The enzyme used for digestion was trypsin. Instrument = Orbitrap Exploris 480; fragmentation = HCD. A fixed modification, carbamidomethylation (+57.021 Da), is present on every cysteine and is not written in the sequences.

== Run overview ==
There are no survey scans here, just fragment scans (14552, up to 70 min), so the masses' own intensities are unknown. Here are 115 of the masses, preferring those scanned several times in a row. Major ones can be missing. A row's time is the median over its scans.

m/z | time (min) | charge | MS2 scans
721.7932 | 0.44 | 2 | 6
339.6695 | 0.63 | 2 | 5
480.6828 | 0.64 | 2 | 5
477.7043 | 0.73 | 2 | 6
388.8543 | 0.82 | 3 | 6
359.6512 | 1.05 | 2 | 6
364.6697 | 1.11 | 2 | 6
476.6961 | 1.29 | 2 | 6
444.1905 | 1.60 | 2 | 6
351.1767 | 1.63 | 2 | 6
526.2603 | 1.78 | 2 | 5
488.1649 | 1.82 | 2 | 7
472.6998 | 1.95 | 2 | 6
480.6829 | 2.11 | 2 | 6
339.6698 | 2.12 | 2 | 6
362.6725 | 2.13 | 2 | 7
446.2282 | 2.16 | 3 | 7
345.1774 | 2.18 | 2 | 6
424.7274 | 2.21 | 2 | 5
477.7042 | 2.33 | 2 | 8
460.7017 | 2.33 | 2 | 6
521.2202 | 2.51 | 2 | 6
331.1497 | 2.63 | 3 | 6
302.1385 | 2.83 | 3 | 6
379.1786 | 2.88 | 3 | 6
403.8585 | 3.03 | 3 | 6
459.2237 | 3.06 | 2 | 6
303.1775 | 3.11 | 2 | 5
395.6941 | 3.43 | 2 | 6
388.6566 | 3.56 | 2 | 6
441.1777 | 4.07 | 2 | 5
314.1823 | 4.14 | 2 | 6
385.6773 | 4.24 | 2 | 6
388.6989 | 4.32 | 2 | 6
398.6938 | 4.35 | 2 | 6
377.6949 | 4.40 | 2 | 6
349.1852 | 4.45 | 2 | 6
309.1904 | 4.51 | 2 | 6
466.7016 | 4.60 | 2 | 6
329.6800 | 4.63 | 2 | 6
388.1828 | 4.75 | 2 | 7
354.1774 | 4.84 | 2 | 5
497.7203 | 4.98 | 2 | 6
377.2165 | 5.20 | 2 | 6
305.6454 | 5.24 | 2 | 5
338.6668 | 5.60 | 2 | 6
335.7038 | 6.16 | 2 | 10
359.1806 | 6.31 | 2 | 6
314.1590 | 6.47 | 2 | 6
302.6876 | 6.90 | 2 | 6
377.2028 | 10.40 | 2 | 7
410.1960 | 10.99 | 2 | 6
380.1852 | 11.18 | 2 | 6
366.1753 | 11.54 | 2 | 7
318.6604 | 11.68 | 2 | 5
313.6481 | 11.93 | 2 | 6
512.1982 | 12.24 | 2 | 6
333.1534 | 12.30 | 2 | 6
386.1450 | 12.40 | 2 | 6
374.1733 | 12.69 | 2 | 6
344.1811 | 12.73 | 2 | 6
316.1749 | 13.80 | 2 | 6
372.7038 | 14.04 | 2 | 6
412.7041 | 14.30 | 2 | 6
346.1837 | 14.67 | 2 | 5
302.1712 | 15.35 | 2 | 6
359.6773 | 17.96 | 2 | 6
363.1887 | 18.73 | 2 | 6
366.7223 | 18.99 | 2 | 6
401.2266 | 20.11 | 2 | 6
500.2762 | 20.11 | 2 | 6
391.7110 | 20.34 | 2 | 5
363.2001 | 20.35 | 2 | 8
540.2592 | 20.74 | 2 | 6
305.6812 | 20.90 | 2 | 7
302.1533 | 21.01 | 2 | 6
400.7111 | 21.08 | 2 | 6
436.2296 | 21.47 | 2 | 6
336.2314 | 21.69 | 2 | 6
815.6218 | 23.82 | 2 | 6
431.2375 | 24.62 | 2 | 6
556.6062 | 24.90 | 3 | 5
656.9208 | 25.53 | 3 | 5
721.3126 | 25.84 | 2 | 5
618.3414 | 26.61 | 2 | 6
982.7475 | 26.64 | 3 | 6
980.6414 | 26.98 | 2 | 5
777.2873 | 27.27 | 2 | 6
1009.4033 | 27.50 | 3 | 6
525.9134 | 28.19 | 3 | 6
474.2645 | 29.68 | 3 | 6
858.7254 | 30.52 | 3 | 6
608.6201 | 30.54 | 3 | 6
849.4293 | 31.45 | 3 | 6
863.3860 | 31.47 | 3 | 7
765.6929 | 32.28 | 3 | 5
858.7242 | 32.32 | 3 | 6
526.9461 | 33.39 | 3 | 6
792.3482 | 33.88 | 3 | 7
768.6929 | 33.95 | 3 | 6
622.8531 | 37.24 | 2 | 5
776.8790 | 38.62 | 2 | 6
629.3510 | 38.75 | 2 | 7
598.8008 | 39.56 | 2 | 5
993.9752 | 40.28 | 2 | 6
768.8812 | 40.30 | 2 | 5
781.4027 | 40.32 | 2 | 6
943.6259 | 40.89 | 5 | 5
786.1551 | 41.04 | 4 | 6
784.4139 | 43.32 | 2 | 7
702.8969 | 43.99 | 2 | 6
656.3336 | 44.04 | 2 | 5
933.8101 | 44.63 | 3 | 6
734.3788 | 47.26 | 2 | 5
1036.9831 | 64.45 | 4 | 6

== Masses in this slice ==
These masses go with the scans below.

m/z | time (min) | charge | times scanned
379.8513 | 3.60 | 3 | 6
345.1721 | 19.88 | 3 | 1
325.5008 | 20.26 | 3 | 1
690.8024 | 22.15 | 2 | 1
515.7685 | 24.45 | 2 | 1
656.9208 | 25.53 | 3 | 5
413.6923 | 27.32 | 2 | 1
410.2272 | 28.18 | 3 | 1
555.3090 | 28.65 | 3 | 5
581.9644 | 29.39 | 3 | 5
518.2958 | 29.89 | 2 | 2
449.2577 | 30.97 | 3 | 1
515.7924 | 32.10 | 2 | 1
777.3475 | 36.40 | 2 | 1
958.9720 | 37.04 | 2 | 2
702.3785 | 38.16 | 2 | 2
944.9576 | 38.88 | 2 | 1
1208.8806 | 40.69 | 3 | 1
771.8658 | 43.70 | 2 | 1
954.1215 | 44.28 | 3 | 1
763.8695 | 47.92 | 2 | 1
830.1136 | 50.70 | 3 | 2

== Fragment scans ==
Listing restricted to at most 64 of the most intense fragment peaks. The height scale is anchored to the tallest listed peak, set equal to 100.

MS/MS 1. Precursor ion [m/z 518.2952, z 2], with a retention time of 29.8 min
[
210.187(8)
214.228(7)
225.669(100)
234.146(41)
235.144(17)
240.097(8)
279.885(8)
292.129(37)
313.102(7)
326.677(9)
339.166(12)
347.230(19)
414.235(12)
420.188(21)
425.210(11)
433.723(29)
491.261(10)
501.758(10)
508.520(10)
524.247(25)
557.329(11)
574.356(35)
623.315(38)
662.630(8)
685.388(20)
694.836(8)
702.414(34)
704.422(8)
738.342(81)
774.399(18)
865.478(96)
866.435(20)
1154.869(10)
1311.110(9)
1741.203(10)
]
Best hit: AVYQQVISK (95%)
Matched peaks: y2 at 234.146, y3 at 347.230, int. YQQ at 420.188, y5-NH3 at 557.329, y5 at 574.356, y6-NH3 at 685.388, y6 at 702.414, y7 at 865.478

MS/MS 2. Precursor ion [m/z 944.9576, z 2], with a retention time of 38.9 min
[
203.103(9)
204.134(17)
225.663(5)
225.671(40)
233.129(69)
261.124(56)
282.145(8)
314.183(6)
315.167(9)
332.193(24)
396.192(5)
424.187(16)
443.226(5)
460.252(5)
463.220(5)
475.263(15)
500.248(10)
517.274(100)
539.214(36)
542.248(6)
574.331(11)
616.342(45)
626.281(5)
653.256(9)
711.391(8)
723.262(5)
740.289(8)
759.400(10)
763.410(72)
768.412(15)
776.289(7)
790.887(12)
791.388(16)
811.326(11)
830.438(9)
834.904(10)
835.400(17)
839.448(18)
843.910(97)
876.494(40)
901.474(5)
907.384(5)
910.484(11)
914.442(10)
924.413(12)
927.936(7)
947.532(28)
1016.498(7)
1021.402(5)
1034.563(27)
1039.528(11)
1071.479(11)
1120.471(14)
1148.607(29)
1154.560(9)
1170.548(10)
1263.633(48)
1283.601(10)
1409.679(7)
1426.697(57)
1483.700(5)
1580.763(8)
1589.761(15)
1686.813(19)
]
Best hit: TTPYYDNSALFVGQQGK (99%)
Matched peaks: b2 at 203.103, y2 at 204.134, int. PY-CO at 233.129, int. PY at 261.124, b3-H2O at 282.145, y3-H2O at 314.183, y3-NH3 at 315.167, y3 at 332.193, int. PYY at 424.187, y4-NH3 at 443.226, y4 at 460.252, b4 at 463.220, y5-NH3 at 500.248, y5 at 517.274, int. PYYD at 539.214, y6 at 616.342, b5 at 626.281, int. PYYDN at 653.256, int. PYYDNS at 740.289, y7 at 763.410, y15-H2O++ at 834.904, y15-NH3++ at 835.400, y15++ at 843.910, y8 at 876.494, y9 at 947.532, y10 at 1034.563, y11 at 1148.607, y12 at 1263.633, y13-NH3 at 1409.679, y13 at 1426.697, y14 at 1589.761, y15 at 1686.813

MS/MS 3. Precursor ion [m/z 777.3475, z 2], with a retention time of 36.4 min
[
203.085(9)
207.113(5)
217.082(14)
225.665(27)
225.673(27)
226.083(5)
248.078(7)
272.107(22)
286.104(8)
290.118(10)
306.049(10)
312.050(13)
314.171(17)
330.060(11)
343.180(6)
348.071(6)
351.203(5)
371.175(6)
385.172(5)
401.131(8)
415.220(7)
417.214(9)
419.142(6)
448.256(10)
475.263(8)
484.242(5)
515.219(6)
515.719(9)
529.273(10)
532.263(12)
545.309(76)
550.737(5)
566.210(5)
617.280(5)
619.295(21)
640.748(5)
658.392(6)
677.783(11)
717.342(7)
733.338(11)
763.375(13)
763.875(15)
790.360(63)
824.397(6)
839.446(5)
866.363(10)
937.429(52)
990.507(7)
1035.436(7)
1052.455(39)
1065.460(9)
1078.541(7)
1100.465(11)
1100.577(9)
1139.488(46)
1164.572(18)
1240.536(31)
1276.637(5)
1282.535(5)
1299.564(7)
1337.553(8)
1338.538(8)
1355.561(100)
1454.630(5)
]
Best hit: VVDTSDFGNSGNWR (90%)
Matched peaks: int. DT at 217.082, b3 at 314.171, b4 at 415.220, int. DTSD at 419.142, b5-H2O at 484.242, y4 at 532.263, b6 at 617.280, y5 at 619.295, y6 at 733.338, y7 at 790.360, y8 at 937.429, y9-NH3 at 1035.436, y9 at 1052.455, y10 at 1139.488, y11 at 1240.536, y12-H2O at 1337.553, y12-NH3 at 1338.538, y12 at 1355.561, y13 at 1454.630

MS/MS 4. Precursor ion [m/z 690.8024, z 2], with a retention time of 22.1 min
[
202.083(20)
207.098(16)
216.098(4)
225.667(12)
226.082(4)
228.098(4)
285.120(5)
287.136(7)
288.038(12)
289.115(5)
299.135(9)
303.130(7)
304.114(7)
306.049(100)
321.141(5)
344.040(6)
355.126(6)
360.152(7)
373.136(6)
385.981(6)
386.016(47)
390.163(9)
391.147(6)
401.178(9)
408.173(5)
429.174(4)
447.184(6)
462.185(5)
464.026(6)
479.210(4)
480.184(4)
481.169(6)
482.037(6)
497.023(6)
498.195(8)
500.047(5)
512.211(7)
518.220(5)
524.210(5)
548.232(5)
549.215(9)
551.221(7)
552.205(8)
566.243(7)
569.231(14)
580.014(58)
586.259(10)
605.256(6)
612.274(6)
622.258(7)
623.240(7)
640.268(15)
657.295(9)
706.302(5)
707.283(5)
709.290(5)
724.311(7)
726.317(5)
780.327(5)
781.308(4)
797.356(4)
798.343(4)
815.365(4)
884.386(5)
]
Best hit: GQTNNAASASASNST (99%)
Matched peaks: y2 at 207.098, b3 at 287.136, int. SNS at 289.115, y3-H2O at 303.130, y3-NH3 at 304.114, y3 at 321.141, int. SASN at 360.152, y4-H2O at 390.163, y4-NH3 at 391.147, b4 at 401.178, y4 at 408.173, y5-NH3 at 462.185, y5 at 479.210, b5-NH3 at 498.195, y6-H2O at 548.232, y6-NH3 at 549.215, y6 at 566.243, b6-NH3 at 569.231, b6 at 586.259, b7-NH3 at 640.268, b7 at 657.295, y8-H2O at 706.302, y8-NH3 at 707.283, y8 at 724.311, b8-H2O at 726.317, b9-H2O at 797.356, b9-NH3 at 798.343, b9 at 815.365, b10-H2O at 884.386

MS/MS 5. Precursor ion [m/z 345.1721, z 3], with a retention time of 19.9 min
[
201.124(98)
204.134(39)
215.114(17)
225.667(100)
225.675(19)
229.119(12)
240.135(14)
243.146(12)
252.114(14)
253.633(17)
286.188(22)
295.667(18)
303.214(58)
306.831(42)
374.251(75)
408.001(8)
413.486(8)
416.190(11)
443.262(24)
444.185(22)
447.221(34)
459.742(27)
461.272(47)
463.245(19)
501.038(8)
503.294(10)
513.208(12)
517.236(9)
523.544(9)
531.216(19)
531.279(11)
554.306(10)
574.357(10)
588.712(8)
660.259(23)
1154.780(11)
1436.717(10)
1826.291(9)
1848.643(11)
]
Best hit: N(deam)GRDSEAKR (99%)
Matched peaks: y4-H2O++ at 243.146, y2-NH3 at 286.188, y5++ at 295.667, y2 at 303.214, y8+++ at 306.831, y3 at 374.251, a4 at 416.190, b4 at 444.185, y8++ at 459.742, y4 at 503.294, b5-H2O at 513.208, b5 at 531.216, b6 at 660.259

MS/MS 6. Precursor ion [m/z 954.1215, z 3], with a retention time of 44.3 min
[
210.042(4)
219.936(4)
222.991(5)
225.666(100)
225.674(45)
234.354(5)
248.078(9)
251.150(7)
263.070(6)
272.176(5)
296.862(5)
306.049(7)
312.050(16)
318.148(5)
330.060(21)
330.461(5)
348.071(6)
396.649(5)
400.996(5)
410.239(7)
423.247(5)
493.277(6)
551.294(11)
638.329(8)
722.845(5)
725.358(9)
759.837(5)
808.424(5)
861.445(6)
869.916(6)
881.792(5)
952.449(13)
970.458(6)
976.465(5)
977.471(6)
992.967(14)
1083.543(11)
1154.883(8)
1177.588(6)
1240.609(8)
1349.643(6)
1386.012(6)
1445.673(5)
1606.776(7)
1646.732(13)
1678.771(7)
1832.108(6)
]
Best hit: HLSNVSSTGSIDM(ox)VDSPQLATLADEVSA (90%)
Matched peaks: b2 at 251.150, int. PQLA at 410.239, b5 at 551.294, b6 at 638.329, b14++ at 722.845, b7 at 725.358, b10-H2O at 952.449, b10 at 970.458, b19++ at 992.967, b11 at 1083.543, b16 at 1646.732

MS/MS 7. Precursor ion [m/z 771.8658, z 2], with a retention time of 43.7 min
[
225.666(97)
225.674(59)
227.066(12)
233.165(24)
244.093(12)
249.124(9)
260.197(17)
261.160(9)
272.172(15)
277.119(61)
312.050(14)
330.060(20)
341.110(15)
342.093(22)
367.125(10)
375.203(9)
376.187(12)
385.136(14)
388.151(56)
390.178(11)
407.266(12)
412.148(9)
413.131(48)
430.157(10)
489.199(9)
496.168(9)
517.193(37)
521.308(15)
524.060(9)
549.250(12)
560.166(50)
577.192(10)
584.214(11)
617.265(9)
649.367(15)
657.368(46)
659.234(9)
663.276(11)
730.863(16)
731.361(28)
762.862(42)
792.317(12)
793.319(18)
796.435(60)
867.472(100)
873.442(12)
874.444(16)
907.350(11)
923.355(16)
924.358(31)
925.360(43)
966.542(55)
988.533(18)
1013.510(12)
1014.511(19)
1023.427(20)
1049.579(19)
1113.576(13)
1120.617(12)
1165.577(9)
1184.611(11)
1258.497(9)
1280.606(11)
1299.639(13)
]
Best hit: QDDAM(ox)VAFQNFIK (99%)
Matched peaks: b2-NH3 at 227.066, b2 at 244.093, y2 at 260.197, b3-H2O at 341.110, b3-NH3 at 342.093, int. NFI at 375.203, int. FQN at 390.178, y3 at 407.266, b4-H2O at 412.148, b4-NH3 at 413.131, b4 at 430.157, y4 at 521.308, b5-NH3 at 560.166, b5 at 577.192, y5 at 649.367, b6-NH3 at 659.234, prec-H2O++ at 762.862, y6 at 796.435, y7 at 867.472, y8 at 966.542, y9-CH4SO at 1049.579, y9 at 1113.576, y10-CH4SO at 1120.617, y10 at 1184.611, y11 at 1299.639

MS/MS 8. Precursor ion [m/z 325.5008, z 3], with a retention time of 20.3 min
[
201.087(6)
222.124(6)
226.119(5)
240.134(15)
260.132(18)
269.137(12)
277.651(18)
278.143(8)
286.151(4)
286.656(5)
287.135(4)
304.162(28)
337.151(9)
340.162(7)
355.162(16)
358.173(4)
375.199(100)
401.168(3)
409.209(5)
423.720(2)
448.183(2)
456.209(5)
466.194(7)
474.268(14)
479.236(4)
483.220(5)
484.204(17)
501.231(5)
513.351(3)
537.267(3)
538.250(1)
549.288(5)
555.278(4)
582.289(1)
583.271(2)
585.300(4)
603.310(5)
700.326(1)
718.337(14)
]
Best hit: QKDEVAER (99%)
Matched peaks: int. AE at 201.087, b2-NH3 at 240.134, y2-H2O at 286.151, y2-NH3 at 287.135, y2 at 304.162, b3-NH3 at 355.162, y3-NH3 at 358.173, y3 at 375.199, y7++ at 423.720, y4 at 474.268, b4-H2O at 483.220, b4-NH3 at 484.204, b4 at 501.231, b5-H2O at 582.289, b5-NH3 at 583.271, y5-H2O at 585.300, y5 at 603.310, y6-H2O at 700.326, y6 at 718.337

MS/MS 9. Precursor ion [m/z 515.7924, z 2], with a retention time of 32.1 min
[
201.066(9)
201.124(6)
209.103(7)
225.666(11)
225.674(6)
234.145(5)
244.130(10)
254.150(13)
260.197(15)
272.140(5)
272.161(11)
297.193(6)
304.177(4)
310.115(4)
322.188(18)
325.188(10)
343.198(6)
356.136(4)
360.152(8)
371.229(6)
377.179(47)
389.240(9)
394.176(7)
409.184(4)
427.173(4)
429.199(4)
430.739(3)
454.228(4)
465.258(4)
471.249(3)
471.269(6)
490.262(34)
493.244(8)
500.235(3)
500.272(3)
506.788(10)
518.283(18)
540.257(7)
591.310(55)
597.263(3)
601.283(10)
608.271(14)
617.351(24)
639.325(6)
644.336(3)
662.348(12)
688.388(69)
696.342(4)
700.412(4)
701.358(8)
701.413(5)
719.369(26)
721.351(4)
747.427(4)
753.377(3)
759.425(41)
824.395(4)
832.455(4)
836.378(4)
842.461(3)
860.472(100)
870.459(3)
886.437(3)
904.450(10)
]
Best hit: AVTAAVEELK (99%)
Matched peaks: int. VT at 201.124, int. TAA at 244.130, b3-H2O at 254.150, y2 at 260.197, b3 at 272.161, b4-H2O at 325.188, b4 at 343.198, y3-H2O at 371.229, y3 at 389.240, int. AVEE at 429.199, y8++ at 430.739, y9-H2O++ at 471.269, y4-H2O at 500.272, prec-H2O++ at 506.788, y4 at 518.283, y5 at 617.351, y6 at 688.388, b8-H2O at 753.377, y7 at 759.425, y8-H2O at 842.461, y8 at 860.472
Another precursor seems to contribute: STVGHDLNLDVCSK (3+, m/z 515.58): y2 at 234.145, y3 at 394.176, y4 at 493.244, b6 at 597.263, y5 at 608.271, y6 at 721.351, b8 at 824.395

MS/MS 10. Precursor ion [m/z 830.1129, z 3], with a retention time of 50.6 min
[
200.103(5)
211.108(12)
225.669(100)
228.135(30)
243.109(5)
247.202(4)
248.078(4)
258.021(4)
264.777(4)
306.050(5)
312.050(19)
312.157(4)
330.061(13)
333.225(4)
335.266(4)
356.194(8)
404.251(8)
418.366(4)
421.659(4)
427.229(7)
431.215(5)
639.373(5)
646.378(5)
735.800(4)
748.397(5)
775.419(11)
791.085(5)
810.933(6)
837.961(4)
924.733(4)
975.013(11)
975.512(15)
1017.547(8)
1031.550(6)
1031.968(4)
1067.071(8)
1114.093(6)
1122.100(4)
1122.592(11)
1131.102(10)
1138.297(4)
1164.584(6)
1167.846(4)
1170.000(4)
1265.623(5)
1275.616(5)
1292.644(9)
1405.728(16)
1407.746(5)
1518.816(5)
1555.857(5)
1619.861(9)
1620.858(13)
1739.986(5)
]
Best hit: VQQAIDTITLLQM(ox)EIEELKEK (99%)
Matched peaks: b2-NH3 at 211.108, b2 at 228.135, b3 at 356.194, y3 at 404.251, b4 at 427.229, int. DTIT at 431.215, y5 at 646.378, y6 at 775.419, y16++ at 975.013, y16++ isotope at 975.512, y8 at 1017.547, y17++ at 1031.550, y18++ at 1067.071, y19-H2O++ at 1122.100, y19-NH3++ at 1122.592, y19++ at 1131.102, y9 at 1164.584, y10-NH3 at 1275.616, y10 at 1292.644, y11 at 1405.728, y12 at 1518.816, y13-CH4SO at 1555.857, y13 at 1619.861, y13 isotope at 1620.858

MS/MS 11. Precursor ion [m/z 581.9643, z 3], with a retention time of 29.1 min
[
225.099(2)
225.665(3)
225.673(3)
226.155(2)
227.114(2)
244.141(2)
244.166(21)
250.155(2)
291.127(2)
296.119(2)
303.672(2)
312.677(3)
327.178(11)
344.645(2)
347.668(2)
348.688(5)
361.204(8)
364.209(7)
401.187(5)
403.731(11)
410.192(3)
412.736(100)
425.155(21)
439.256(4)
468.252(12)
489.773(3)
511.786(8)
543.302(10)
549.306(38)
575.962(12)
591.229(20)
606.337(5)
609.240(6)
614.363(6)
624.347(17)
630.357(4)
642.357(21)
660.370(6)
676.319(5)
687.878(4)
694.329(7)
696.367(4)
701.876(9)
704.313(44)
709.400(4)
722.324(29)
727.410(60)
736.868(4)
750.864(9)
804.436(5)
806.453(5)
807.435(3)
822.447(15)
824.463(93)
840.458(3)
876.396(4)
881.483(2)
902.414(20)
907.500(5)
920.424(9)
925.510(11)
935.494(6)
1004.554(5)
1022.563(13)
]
Best hit: SRT(ph)PSLPTPPTREPK (95%)
Matched peaks: y2-H2O at 226.155, b2-NH3 at 227.114, b2 at 244.141, y2 at 244.166, b5-H2O++ at 296.119, b6-H3PO4++ at 312.677, b3-H3PO4 at 327.178, b7-H3PO4++ at 361.204, y6++ at 364.209, b7-H2O++ at 401.187, y7-H2O++ at 403.731, b7++ at 410.192, y7++ at 412.736, b3 at 425.155, y9++ at 511.786, prec-H3PO4+++ at 549.306, prec-H2O+++ at 575.962, b5-H2O at 591.229, b5 at 609.240, b6-H3PO4 at 624.347, y5 at 630.357, y12++ at 660.370, a6 at 694.329, b13-H3PO4++ at 701.876, b6-H2O at 704.313, y6-H2O at 709.400, b6 at 722.324, y6 at 727.410, b13++ at 750.864, y7-H2O at 806.453, y7-NH3 at 807.435, b8-H3PO4 at 822.447, y7 at 824.463, b8-H2O at 902.414, y8-H2O at 907.500, b8 at 920.424, y8 at 925.510, y9-H2O at 1004.554, y9 at 1022.563

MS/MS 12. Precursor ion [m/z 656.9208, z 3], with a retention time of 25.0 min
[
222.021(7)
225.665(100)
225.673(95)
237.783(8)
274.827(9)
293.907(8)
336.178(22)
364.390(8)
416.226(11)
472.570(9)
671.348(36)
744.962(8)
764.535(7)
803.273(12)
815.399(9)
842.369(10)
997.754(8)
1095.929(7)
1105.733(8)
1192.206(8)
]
Best hit: SGDRS(ph)GYSS(ph)PGSPGTPGSR (20%); or S(ph)GDRSGYSS(ph)PGSPGTPGSR (15%); or SGDRS(ph)GYS(ph)SPGSPGTPGSR (5%); or S(ph)GDRSGYS(ph)SPGSPGTPGSR (5%)
The peaks do not settle the modification site.
Matched peaks for the leading candidate: y7++ at 336.178, y4 at 416.226, y7 at 671.348, b7 at 803.273, y9 at 815.399

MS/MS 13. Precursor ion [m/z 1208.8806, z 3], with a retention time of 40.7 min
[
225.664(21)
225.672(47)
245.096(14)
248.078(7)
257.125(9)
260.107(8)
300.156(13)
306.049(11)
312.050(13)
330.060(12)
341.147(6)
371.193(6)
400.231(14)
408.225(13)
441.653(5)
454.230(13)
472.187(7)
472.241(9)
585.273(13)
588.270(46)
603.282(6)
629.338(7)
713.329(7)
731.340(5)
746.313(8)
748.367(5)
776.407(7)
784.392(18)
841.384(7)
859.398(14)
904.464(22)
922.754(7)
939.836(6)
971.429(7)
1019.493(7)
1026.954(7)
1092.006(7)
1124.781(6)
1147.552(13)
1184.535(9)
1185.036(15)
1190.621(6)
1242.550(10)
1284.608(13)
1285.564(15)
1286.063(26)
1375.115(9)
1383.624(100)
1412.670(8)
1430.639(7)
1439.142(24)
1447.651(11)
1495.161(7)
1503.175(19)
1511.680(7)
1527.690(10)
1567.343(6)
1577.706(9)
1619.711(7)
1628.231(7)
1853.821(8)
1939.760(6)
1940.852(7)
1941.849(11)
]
Best hit: LDAATMQQPVSDADLQSYYDQHQDQFTQPQR (50%); or LDAATMQQPVSDADIQSYYDQHQDQFTQPQR (50%)
Mass alone cannot separate the I and L versions.
Matched peaks for the leading candidate: int. QQ at 257.125, int. MQ at 260.107, b3 at 300.156, b4 at 371.193, y3 at 400.231, b5-H2O at 454.230, b5 at 472.241, b6-H2O at 585.273, b6 at 603.282, y5 at 629.338, b7-H2O at 713.329, b7 at 731.340, y6 at 776.407, b8-H2O at 841.384, b8 at 859.398, y7 at 904.464, y8 at 1019.493, y9 at 1147.552, y19++ at 1184.535, y19++ isotope at 1185.036, y10 at 1284.608, y21++ at 1285.564, y21++ isotope at 1286.063, y23-NH3++ at 1375.115, y23++ at 1383.624, y11 at 1412.670, y24-NH3++ at 1439.142, y24++ at 1447.651, y25-NH3++ at 1503.175, y25++ at 1511.680, y12 at 1527.690, y14 at 1853.821, y15 at 1940.852, y15 isotope at 1941.849

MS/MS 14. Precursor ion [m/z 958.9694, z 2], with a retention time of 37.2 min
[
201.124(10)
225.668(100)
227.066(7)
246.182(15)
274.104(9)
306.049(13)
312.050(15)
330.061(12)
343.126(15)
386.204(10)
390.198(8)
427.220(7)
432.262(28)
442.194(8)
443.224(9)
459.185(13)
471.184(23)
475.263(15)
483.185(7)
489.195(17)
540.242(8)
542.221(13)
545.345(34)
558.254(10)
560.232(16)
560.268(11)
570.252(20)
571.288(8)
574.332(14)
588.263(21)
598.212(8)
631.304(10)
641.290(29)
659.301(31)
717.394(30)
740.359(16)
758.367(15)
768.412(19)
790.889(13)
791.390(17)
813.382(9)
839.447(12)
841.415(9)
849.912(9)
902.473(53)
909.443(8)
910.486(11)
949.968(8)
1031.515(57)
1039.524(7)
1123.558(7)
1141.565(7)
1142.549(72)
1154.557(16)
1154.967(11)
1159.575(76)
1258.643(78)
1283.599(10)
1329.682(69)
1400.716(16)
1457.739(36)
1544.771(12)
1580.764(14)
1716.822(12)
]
Best hit: VTDGSGAAVQEGQGDLWVK (99%)
Matched peaks: b2 at 201.124, y2 at 246.182, int. TDG at 274.104, y3 at 432.262, b5-H2O at 442.194, y4 at 545.345, a7 at 560.268, b7-H2O at 570.252, y10-H2O++ at 571.288, b7 at 588.263, a8 at 631.304, b8-H2O at 641.290, b8 at 659.301, y6 at 717.394, b9-H2O at 740.359, b9 at 758.367, y17-H2O++ at 849.912, y8 at 902.473, y18++ at 909.443, prec-H2O++ at 949.968, y9 at 1031.515, y10-H2O at 1141.565, y10-NH3 at 1142.549, y10 at 1159.575, y11 at 1258.643, y12 at 1329.682, y13 at 1400.716, y14 at 1457.739, y15 at 1544.771, y17 at 1716.822

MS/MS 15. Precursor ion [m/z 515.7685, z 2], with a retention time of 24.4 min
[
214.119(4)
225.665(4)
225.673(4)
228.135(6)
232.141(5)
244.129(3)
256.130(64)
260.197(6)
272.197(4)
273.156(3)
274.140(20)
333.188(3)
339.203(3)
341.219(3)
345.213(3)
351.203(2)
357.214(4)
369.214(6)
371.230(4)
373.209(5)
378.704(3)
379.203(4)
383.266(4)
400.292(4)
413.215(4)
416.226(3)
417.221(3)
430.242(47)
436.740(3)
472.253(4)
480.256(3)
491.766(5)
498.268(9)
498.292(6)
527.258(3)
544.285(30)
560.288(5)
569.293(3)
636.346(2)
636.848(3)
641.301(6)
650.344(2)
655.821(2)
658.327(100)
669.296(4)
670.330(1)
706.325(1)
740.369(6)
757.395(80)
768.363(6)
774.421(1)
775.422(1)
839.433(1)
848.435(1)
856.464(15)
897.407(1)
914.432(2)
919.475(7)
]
Best hit: SSVVNNPTGR (99%)
Matched peaks: int. VN at 214.119, y2 at 232.141, b3-H2O at 256.130, b3 at 274.140, y3 at 333.188, a4 at 345.213, b4 at 373.209, y7++ at 379.203, y4-NH3 at 413.215, y4 at 430.242, y9++ at 472.253, y5-NH3 at 527.258, y5 at 544.285, y6-NH3 at 641.301, y6 at 658.327, y7-NH3 at 740.369, y7 at 757.395, y8-NH3 at 839.433, y8 at 856.464

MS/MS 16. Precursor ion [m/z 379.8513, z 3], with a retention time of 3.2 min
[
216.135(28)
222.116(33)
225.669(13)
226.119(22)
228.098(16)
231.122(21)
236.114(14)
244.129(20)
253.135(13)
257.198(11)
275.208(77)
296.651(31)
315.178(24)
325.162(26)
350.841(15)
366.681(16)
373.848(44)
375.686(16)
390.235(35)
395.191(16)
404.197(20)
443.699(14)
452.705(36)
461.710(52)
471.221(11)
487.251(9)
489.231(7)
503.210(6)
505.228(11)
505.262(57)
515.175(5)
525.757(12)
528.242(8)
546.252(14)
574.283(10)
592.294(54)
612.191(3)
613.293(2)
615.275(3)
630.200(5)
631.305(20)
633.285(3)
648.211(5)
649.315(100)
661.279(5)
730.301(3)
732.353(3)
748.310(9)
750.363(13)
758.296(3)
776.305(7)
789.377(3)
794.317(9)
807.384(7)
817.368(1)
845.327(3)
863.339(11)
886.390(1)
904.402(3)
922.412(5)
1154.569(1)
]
Best hit: SKDGTGSDDKK (99%)
Matched peaks: b2 at 216.135, b5-H2O++ at 236.114, y4-H2O++ at 244.129, y4++ at 253.135, y2-H2O at 257.198, y2 at 275.208, y5++ at 296.651, y6++ at 325.162, y10+++ at 350.841, y7-H2O++ at 366.681, prec-H2O+++ at 373.848, y7++ at 375.686, y3 at 390.235, y8-H2O++ at 395.191, y8++ at 404.197, y9-H2O++ at 452.705, y9++ at 461.710, b5-H2O at 471.221, y4-H2O at 487.251, b5 at 489.231, y4 at 505.262, y10++ at 525.757, b6-H2O at 528.242, b6 at 546.252, y5-H2O at 574.283, y5 at 592.294, b7-H2O at 615.275, y6-H2O at 631.305, b7 at 633.285, y6 at 649.315, b8-H2O at 730.301, y7-H2O at 732.353, b8 at 748.310, y7 at 750.363, y8-H2O at 789.377, y8 at 807.384, b9-H2O at 845.327, b9 at 863.339, y9-H2O at 904.402, y9 at 922.412

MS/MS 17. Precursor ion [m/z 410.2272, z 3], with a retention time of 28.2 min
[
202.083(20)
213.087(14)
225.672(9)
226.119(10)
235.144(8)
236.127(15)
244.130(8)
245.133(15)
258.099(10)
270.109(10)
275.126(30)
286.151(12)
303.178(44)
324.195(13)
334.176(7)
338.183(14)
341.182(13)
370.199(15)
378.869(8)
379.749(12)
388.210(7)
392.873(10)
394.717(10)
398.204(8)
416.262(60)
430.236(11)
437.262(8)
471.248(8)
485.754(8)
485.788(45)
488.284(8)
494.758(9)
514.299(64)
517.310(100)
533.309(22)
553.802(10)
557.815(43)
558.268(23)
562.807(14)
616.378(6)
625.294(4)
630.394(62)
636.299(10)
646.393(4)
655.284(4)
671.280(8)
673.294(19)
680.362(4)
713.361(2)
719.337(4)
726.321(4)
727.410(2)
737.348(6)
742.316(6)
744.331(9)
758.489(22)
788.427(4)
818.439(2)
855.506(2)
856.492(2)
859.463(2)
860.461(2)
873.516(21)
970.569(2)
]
Best hit: NSGPDKLTLQR (99%)
Matched peaks: b2 at 202.083, int. PD at 213.087, int. DK at 244.130, int. GPD at 270.109, y2-NH3 at 286.151, y2 at 303.178, y8+++ at 324.195, int. PDK at 341.182, y6++ at 379.749, b8-H2O++ at 398.204, y3 at 416.262, y7++ at 437.262, y8++ at 485.788, y9++ at 514.299, y4 at 517.310, y10++ at 557.815, y5 at 630.394, y6 at 758.489, y7-H2O at 855.506, y7-NH3 at 856.492, y7 at 873.516, y8 at 970.569

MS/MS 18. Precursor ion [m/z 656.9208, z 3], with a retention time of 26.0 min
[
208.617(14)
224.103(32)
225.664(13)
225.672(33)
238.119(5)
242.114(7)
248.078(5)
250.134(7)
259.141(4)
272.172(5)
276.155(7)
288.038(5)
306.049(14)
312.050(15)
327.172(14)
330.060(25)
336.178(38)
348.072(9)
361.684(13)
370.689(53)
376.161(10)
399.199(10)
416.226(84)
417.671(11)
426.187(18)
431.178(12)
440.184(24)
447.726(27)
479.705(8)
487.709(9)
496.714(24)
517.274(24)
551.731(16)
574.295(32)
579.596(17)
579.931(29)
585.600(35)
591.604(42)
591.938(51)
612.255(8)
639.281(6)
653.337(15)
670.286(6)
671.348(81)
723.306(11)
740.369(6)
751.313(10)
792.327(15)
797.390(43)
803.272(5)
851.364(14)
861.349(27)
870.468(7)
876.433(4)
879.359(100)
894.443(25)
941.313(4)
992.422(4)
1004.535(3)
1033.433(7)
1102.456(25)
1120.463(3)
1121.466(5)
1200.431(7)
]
Best hit: SGDRSGYSS(ph)PGS(ph)PGTPGSR (30%); or SGDRSGYS(ph)SPGS(ph)PGTPGSR (30%); or S(ph)GDRSGYSSPGS(ph)PGTPGSR (20%); or SGDRS(ph)GYSSPGS(ph)PGTPGSR (10%)
The peaks do not settle the modification site.
Matched peaks for the leading candidate: y4++ at 208.617, int. PGS-H2O at 224.103, int. PGS at 242.114, y5-H2O++ at 250.134, y5++ at 259.141, y7-H2O++ at 327.172, y7++ at 336.178, y8-H3PO4++ at 370.689, y4-NH3 at 399.199, y4 at 416.226, b9-H3PO4++ at 440.184, y10-H3PO4++ at 447.726, y10-H2O++ at 487.709, y10++ at 496.714, y5 at 517.274, y6 at 574.295, y7-H2O at 653.337, y7 at 671.348, b7 at 723.306, y8-H3PO4 at 740.369, b8-H2O at 792.327, y9-H3PO4 at 797.390, b9-H3PO4 at 879.359, y10-H3PO4 at 894.443, y10 at 992.422, b11-H3PO4 at 1033.433, b12-H3PO4 at 1200.431

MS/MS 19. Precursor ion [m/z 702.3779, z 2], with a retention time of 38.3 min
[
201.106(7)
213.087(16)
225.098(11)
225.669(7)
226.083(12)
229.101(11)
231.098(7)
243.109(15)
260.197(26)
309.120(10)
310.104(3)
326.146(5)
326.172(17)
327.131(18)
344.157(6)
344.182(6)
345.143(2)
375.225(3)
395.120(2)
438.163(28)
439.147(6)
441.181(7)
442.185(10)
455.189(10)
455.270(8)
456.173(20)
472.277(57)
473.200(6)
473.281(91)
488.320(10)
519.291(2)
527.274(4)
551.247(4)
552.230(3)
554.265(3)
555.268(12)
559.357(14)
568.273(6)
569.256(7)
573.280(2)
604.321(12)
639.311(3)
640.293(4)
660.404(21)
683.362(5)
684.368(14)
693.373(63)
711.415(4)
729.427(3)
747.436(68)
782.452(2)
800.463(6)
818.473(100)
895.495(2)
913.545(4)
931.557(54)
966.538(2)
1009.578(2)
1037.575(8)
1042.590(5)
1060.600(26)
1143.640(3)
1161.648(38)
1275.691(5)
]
Best hit: QNTELASTASLLR (99%)
Matched peaks: int. TE-H2O at 213.087, b2-H2O at 225.098, b2-NH3 at 226.083, int. TE at 231.098, b2 at 243.109, b3-H2O at 326.146, int. TEL-H2O at 326.172, b3-NH3 at 327.131, b3 at 344.157, int. TEL at 344.182, int. NTE at 345.143, b4-H2O at 455.189, b4-NH3 at 456.173, b4 at 473.200, y4 at 488.320, y5 at 559.357, b5-H2O at 568.273, b5-NH3 at 569.256, b6-H2O at 639.311, b6-NH3 at 640.293, y6 at 660.404, prec-H2O++ at 693.373, y7-H2O at 729.427, y7 at 747.436, y8-H2O at 800.463, y8 at 818.473, y9-H2O at 913.545, y9 at 931.557, y10-H2O at 1042.590, y10 at 1060.600, y11-H2O at 1143.640, y11 at 1161.648, y12 at 1275.691

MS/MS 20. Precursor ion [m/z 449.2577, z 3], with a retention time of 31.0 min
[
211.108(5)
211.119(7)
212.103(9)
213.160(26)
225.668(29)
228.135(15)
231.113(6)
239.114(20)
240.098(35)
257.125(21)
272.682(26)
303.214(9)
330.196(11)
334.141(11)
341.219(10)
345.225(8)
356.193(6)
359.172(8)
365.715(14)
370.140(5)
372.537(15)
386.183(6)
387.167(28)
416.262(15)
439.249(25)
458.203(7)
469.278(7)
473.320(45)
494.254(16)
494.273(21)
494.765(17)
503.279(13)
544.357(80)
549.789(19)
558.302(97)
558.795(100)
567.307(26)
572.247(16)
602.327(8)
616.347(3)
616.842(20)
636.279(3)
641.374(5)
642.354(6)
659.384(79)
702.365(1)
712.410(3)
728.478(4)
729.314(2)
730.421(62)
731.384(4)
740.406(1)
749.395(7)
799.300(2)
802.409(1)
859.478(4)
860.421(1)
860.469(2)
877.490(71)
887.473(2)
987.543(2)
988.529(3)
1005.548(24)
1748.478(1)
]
Best hit: LVQQFADAGIRK (99%)
Matched peaks: b2 at 213.160, int. VQ at 228.135, int. QQ at 257.125, y5++ at 272.682, y2 at 303.214, y6++ at 330.196, int. FAD at 334.141, b3 at 341.219, int. VQQ at 356.193, y7++ at 365.715, y8++ at 439.249, b4 at 469.278, y4 at 473.320, y9-H2O++ at 494.273, y9-NH3++ at 494.765, y9++ at 503.279, y5 at 544.357, y10-H2O++ at 558.302, y10-NH3++ at 558.795, y10++ at 567.307, b5 at 616.347, y11++ at 616.842, y6-H2O at 641.374, y6-NH3 at 642.354, y6 at 659.384, y7-H2O at 712.410, y7 at 730.421, b7 at 802.409, y8-H2O at 859.478, y8-NH3 at 860.469, y8 at 877.490, y9-H2O at 987.543, y9-NH3 at 988.529, y9 at 1005.548

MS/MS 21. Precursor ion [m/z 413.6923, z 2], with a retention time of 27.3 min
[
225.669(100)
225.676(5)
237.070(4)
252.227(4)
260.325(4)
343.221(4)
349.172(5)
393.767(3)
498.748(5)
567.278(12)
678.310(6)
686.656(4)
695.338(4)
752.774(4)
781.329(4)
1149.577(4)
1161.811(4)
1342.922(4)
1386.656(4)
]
Best hit: MQAFSDK (85%)
Matched peaks: y3 at 349.172, y5 at 567.278, y6-NH3 at 678.310, y6 at 695.338

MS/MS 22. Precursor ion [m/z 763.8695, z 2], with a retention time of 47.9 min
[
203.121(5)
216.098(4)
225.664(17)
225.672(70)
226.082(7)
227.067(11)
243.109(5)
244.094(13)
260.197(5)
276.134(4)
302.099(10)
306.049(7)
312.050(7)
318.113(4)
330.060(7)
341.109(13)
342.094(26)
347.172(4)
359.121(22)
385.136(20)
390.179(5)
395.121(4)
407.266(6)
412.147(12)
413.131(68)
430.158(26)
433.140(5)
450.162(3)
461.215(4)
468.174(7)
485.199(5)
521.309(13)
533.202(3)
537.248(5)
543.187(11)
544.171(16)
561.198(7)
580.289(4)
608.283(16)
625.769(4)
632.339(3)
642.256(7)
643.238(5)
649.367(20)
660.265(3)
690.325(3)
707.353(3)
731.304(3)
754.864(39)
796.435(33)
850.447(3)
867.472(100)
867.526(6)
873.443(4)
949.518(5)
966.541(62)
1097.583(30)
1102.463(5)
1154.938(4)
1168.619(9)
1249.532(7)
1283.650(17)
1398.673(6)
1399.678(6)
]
Relative to scan 7, the neutral mass is about 15.99 Da lighter. The peaks in common include that scan's b4, y2, y3, y4, y5, y6, y7 and y8. Moved by the same mass: scan 7's b5 to 561.198, y9 to 1097.583, y10 to 1168.619, y11 to 1283.650.
Best hit: QDDAMVAFQNFIK (99%)
Matched peaks: a2 at 216.098, b2-H2O at 226.082, b2-NH3 at 227.067, int. QN at 243.109, b2 at 244.094, y2 at 260.197, int. FQ at 276.134, int. DDA at 302.099, int. DAM at 318.113, b3-H2O at 341.109, b3-NH3 at 342.094, int. AFQ at 347.172, b3 at 359.121, int. FQN at 390.179, y3 at 407.266, b4-H2O at 412.147, b4-NH3 at 413.131, b4 at 430.158, int. DDAM at 433.140, int. AFQN at 461.215, y4 at 521.309, a5 at 533.202, int. FQNF at 537.248, b5-H2O at 543.187, b5-NH3 at 544.171, b5 at 561.198, y5-NH3 at 632.339, b6-H2O at 642.256, b6-NH3 at 643.238, y5 at 649.367, b6 at 660.265, b7 at 731.304, prec-H2O++ at 754.864, y6 at 796.435, y7-NH3 at 850.447, y7 at 867.472, y8-NH3 at 949.518, y8 at 966.541, y9 at 1097.583, b10-H2O at 1102.463, y10 at 1168.619, b11-H2O at 1249.532, y11 at 1283.650, y12 at 1398.673, y12 isotope at 1399.678

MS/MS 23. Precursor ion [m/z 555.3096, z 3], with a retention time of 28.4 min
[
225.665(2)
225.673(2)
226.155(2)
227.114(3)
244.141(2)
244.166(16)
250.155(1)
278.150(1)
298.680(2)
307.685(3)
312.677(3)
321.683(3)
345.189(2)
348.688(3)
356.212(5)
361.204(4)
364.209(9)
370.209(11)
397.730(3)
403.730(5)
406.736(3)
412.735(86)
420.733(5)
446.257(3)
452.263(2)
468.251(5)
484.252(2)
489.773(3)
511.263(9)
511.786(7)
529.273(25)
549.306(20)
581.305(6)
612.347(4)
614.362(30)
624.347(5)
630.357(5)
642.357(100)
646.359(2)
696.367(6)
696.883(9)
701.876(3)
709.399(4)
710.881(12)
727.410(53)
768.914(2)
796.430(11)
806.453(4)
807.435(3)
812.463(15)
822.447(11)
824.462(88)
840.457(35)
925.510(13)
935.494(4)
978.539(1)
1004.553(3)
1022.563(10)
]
Relative to scan 11, this peptide measures about 79.96 Da lighter. The peaks in common include scan 11's y5, y6, y6++, y7, y7++, y8, y9 and y9++. Shifted by that mass, divided by the ion's charge: scan 11's b3 to 345.189, b5 to 529.273, b6 to 642.357, b7++ to 370.209, b8 to 840.457.
Best hit: SRTPSLPTPPTREPK (99%)
Matched peaks: y2-H2O at 226.155, b2-NH3 at 227.114, b2 at 244.141, y2 at 244.166, b6-H2O++ at 312.677, b6++ at 321.683, b3 at 345.189, b7-H2O++ at 361.204, y6++ at 364.209, b7++ at 370.209, y7-H2O++ at 403.730, y7++ at 412.735, b8++ at 420.733, int. PPTR at 452.263, int. PTRE at 484.252, b5-H2O at 511.263, y9++ at 511.786, b5 at 529.273, prec-H2O+++ at 549.306, int. PPTRE at 581.305, y5-H2O at 612.347, a6 at 614.362, b6-H2O at 624.347, y5 at 630.357, b6 at 642.357, b12++ at 646.359, b13-H2O++ at 701.876, y6-H2O at 709.399, b13++ at 710.881, y6 at 727.410, y7-H2O at 806.453, y7-NH3 at 807.435, a8 at 812.463, b8-H2O at 822.447, y7 at 824.462, b8 at 840.457, y8 at 925.510, y9-H2O at 1004.553, y9 at 1022.563

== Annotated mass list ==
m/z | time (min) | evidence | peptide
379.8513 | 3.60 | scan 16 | SKDGTGSDDKK
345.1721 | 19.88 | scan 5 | N(deam)GRDSEAKR
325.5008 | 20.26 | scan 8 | QKDEVAER
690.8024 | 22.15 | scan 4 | GQTNNAASASASNST
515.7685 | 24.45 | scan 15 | SSVVNNPTGR
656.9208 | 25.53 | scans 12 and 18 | SGDRSGYSS(ph)PGS(ph)PGTPGSR (site uncertain)
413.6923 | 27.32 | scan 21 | MQAFSDK
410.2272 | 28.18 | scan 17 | NSGPDKLTLQR
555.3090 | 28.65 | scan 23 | SRTPSLPTPPTREPK
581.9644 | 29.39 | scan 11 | SRT(ph)PSLPTPPTREPK
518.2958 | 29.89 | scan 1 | AVYQQVISK
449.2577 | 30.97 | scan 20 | LVQQFADAGIRK
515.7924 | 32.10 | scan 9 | AVTAAVEELK
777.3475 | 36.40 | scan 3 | VVDTSDFGNSGNWR
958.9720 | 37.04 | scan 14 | VTDGSGAAVQEGQGDLWVK
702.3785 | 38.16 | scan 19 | QNTELASTASLLR
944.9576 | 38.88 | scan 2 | TTPYYDNSALFVGQQGK
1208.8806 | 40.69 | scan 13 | LDAATMQQPVSDADLQSYYDQHQDQFTQPQR (I or L uncertain)
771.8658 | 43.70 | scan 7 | QDDAM(ox)VAFQNFIK
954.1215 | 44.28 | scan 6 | HLSNVSSTGSIDM(ox)VDSPQLATLADEVSA
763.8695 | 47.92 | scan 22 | QDDAMVAFQNFIK
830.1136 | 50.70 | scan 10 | VQQAIDTITLLQM(ox)EIEELKEK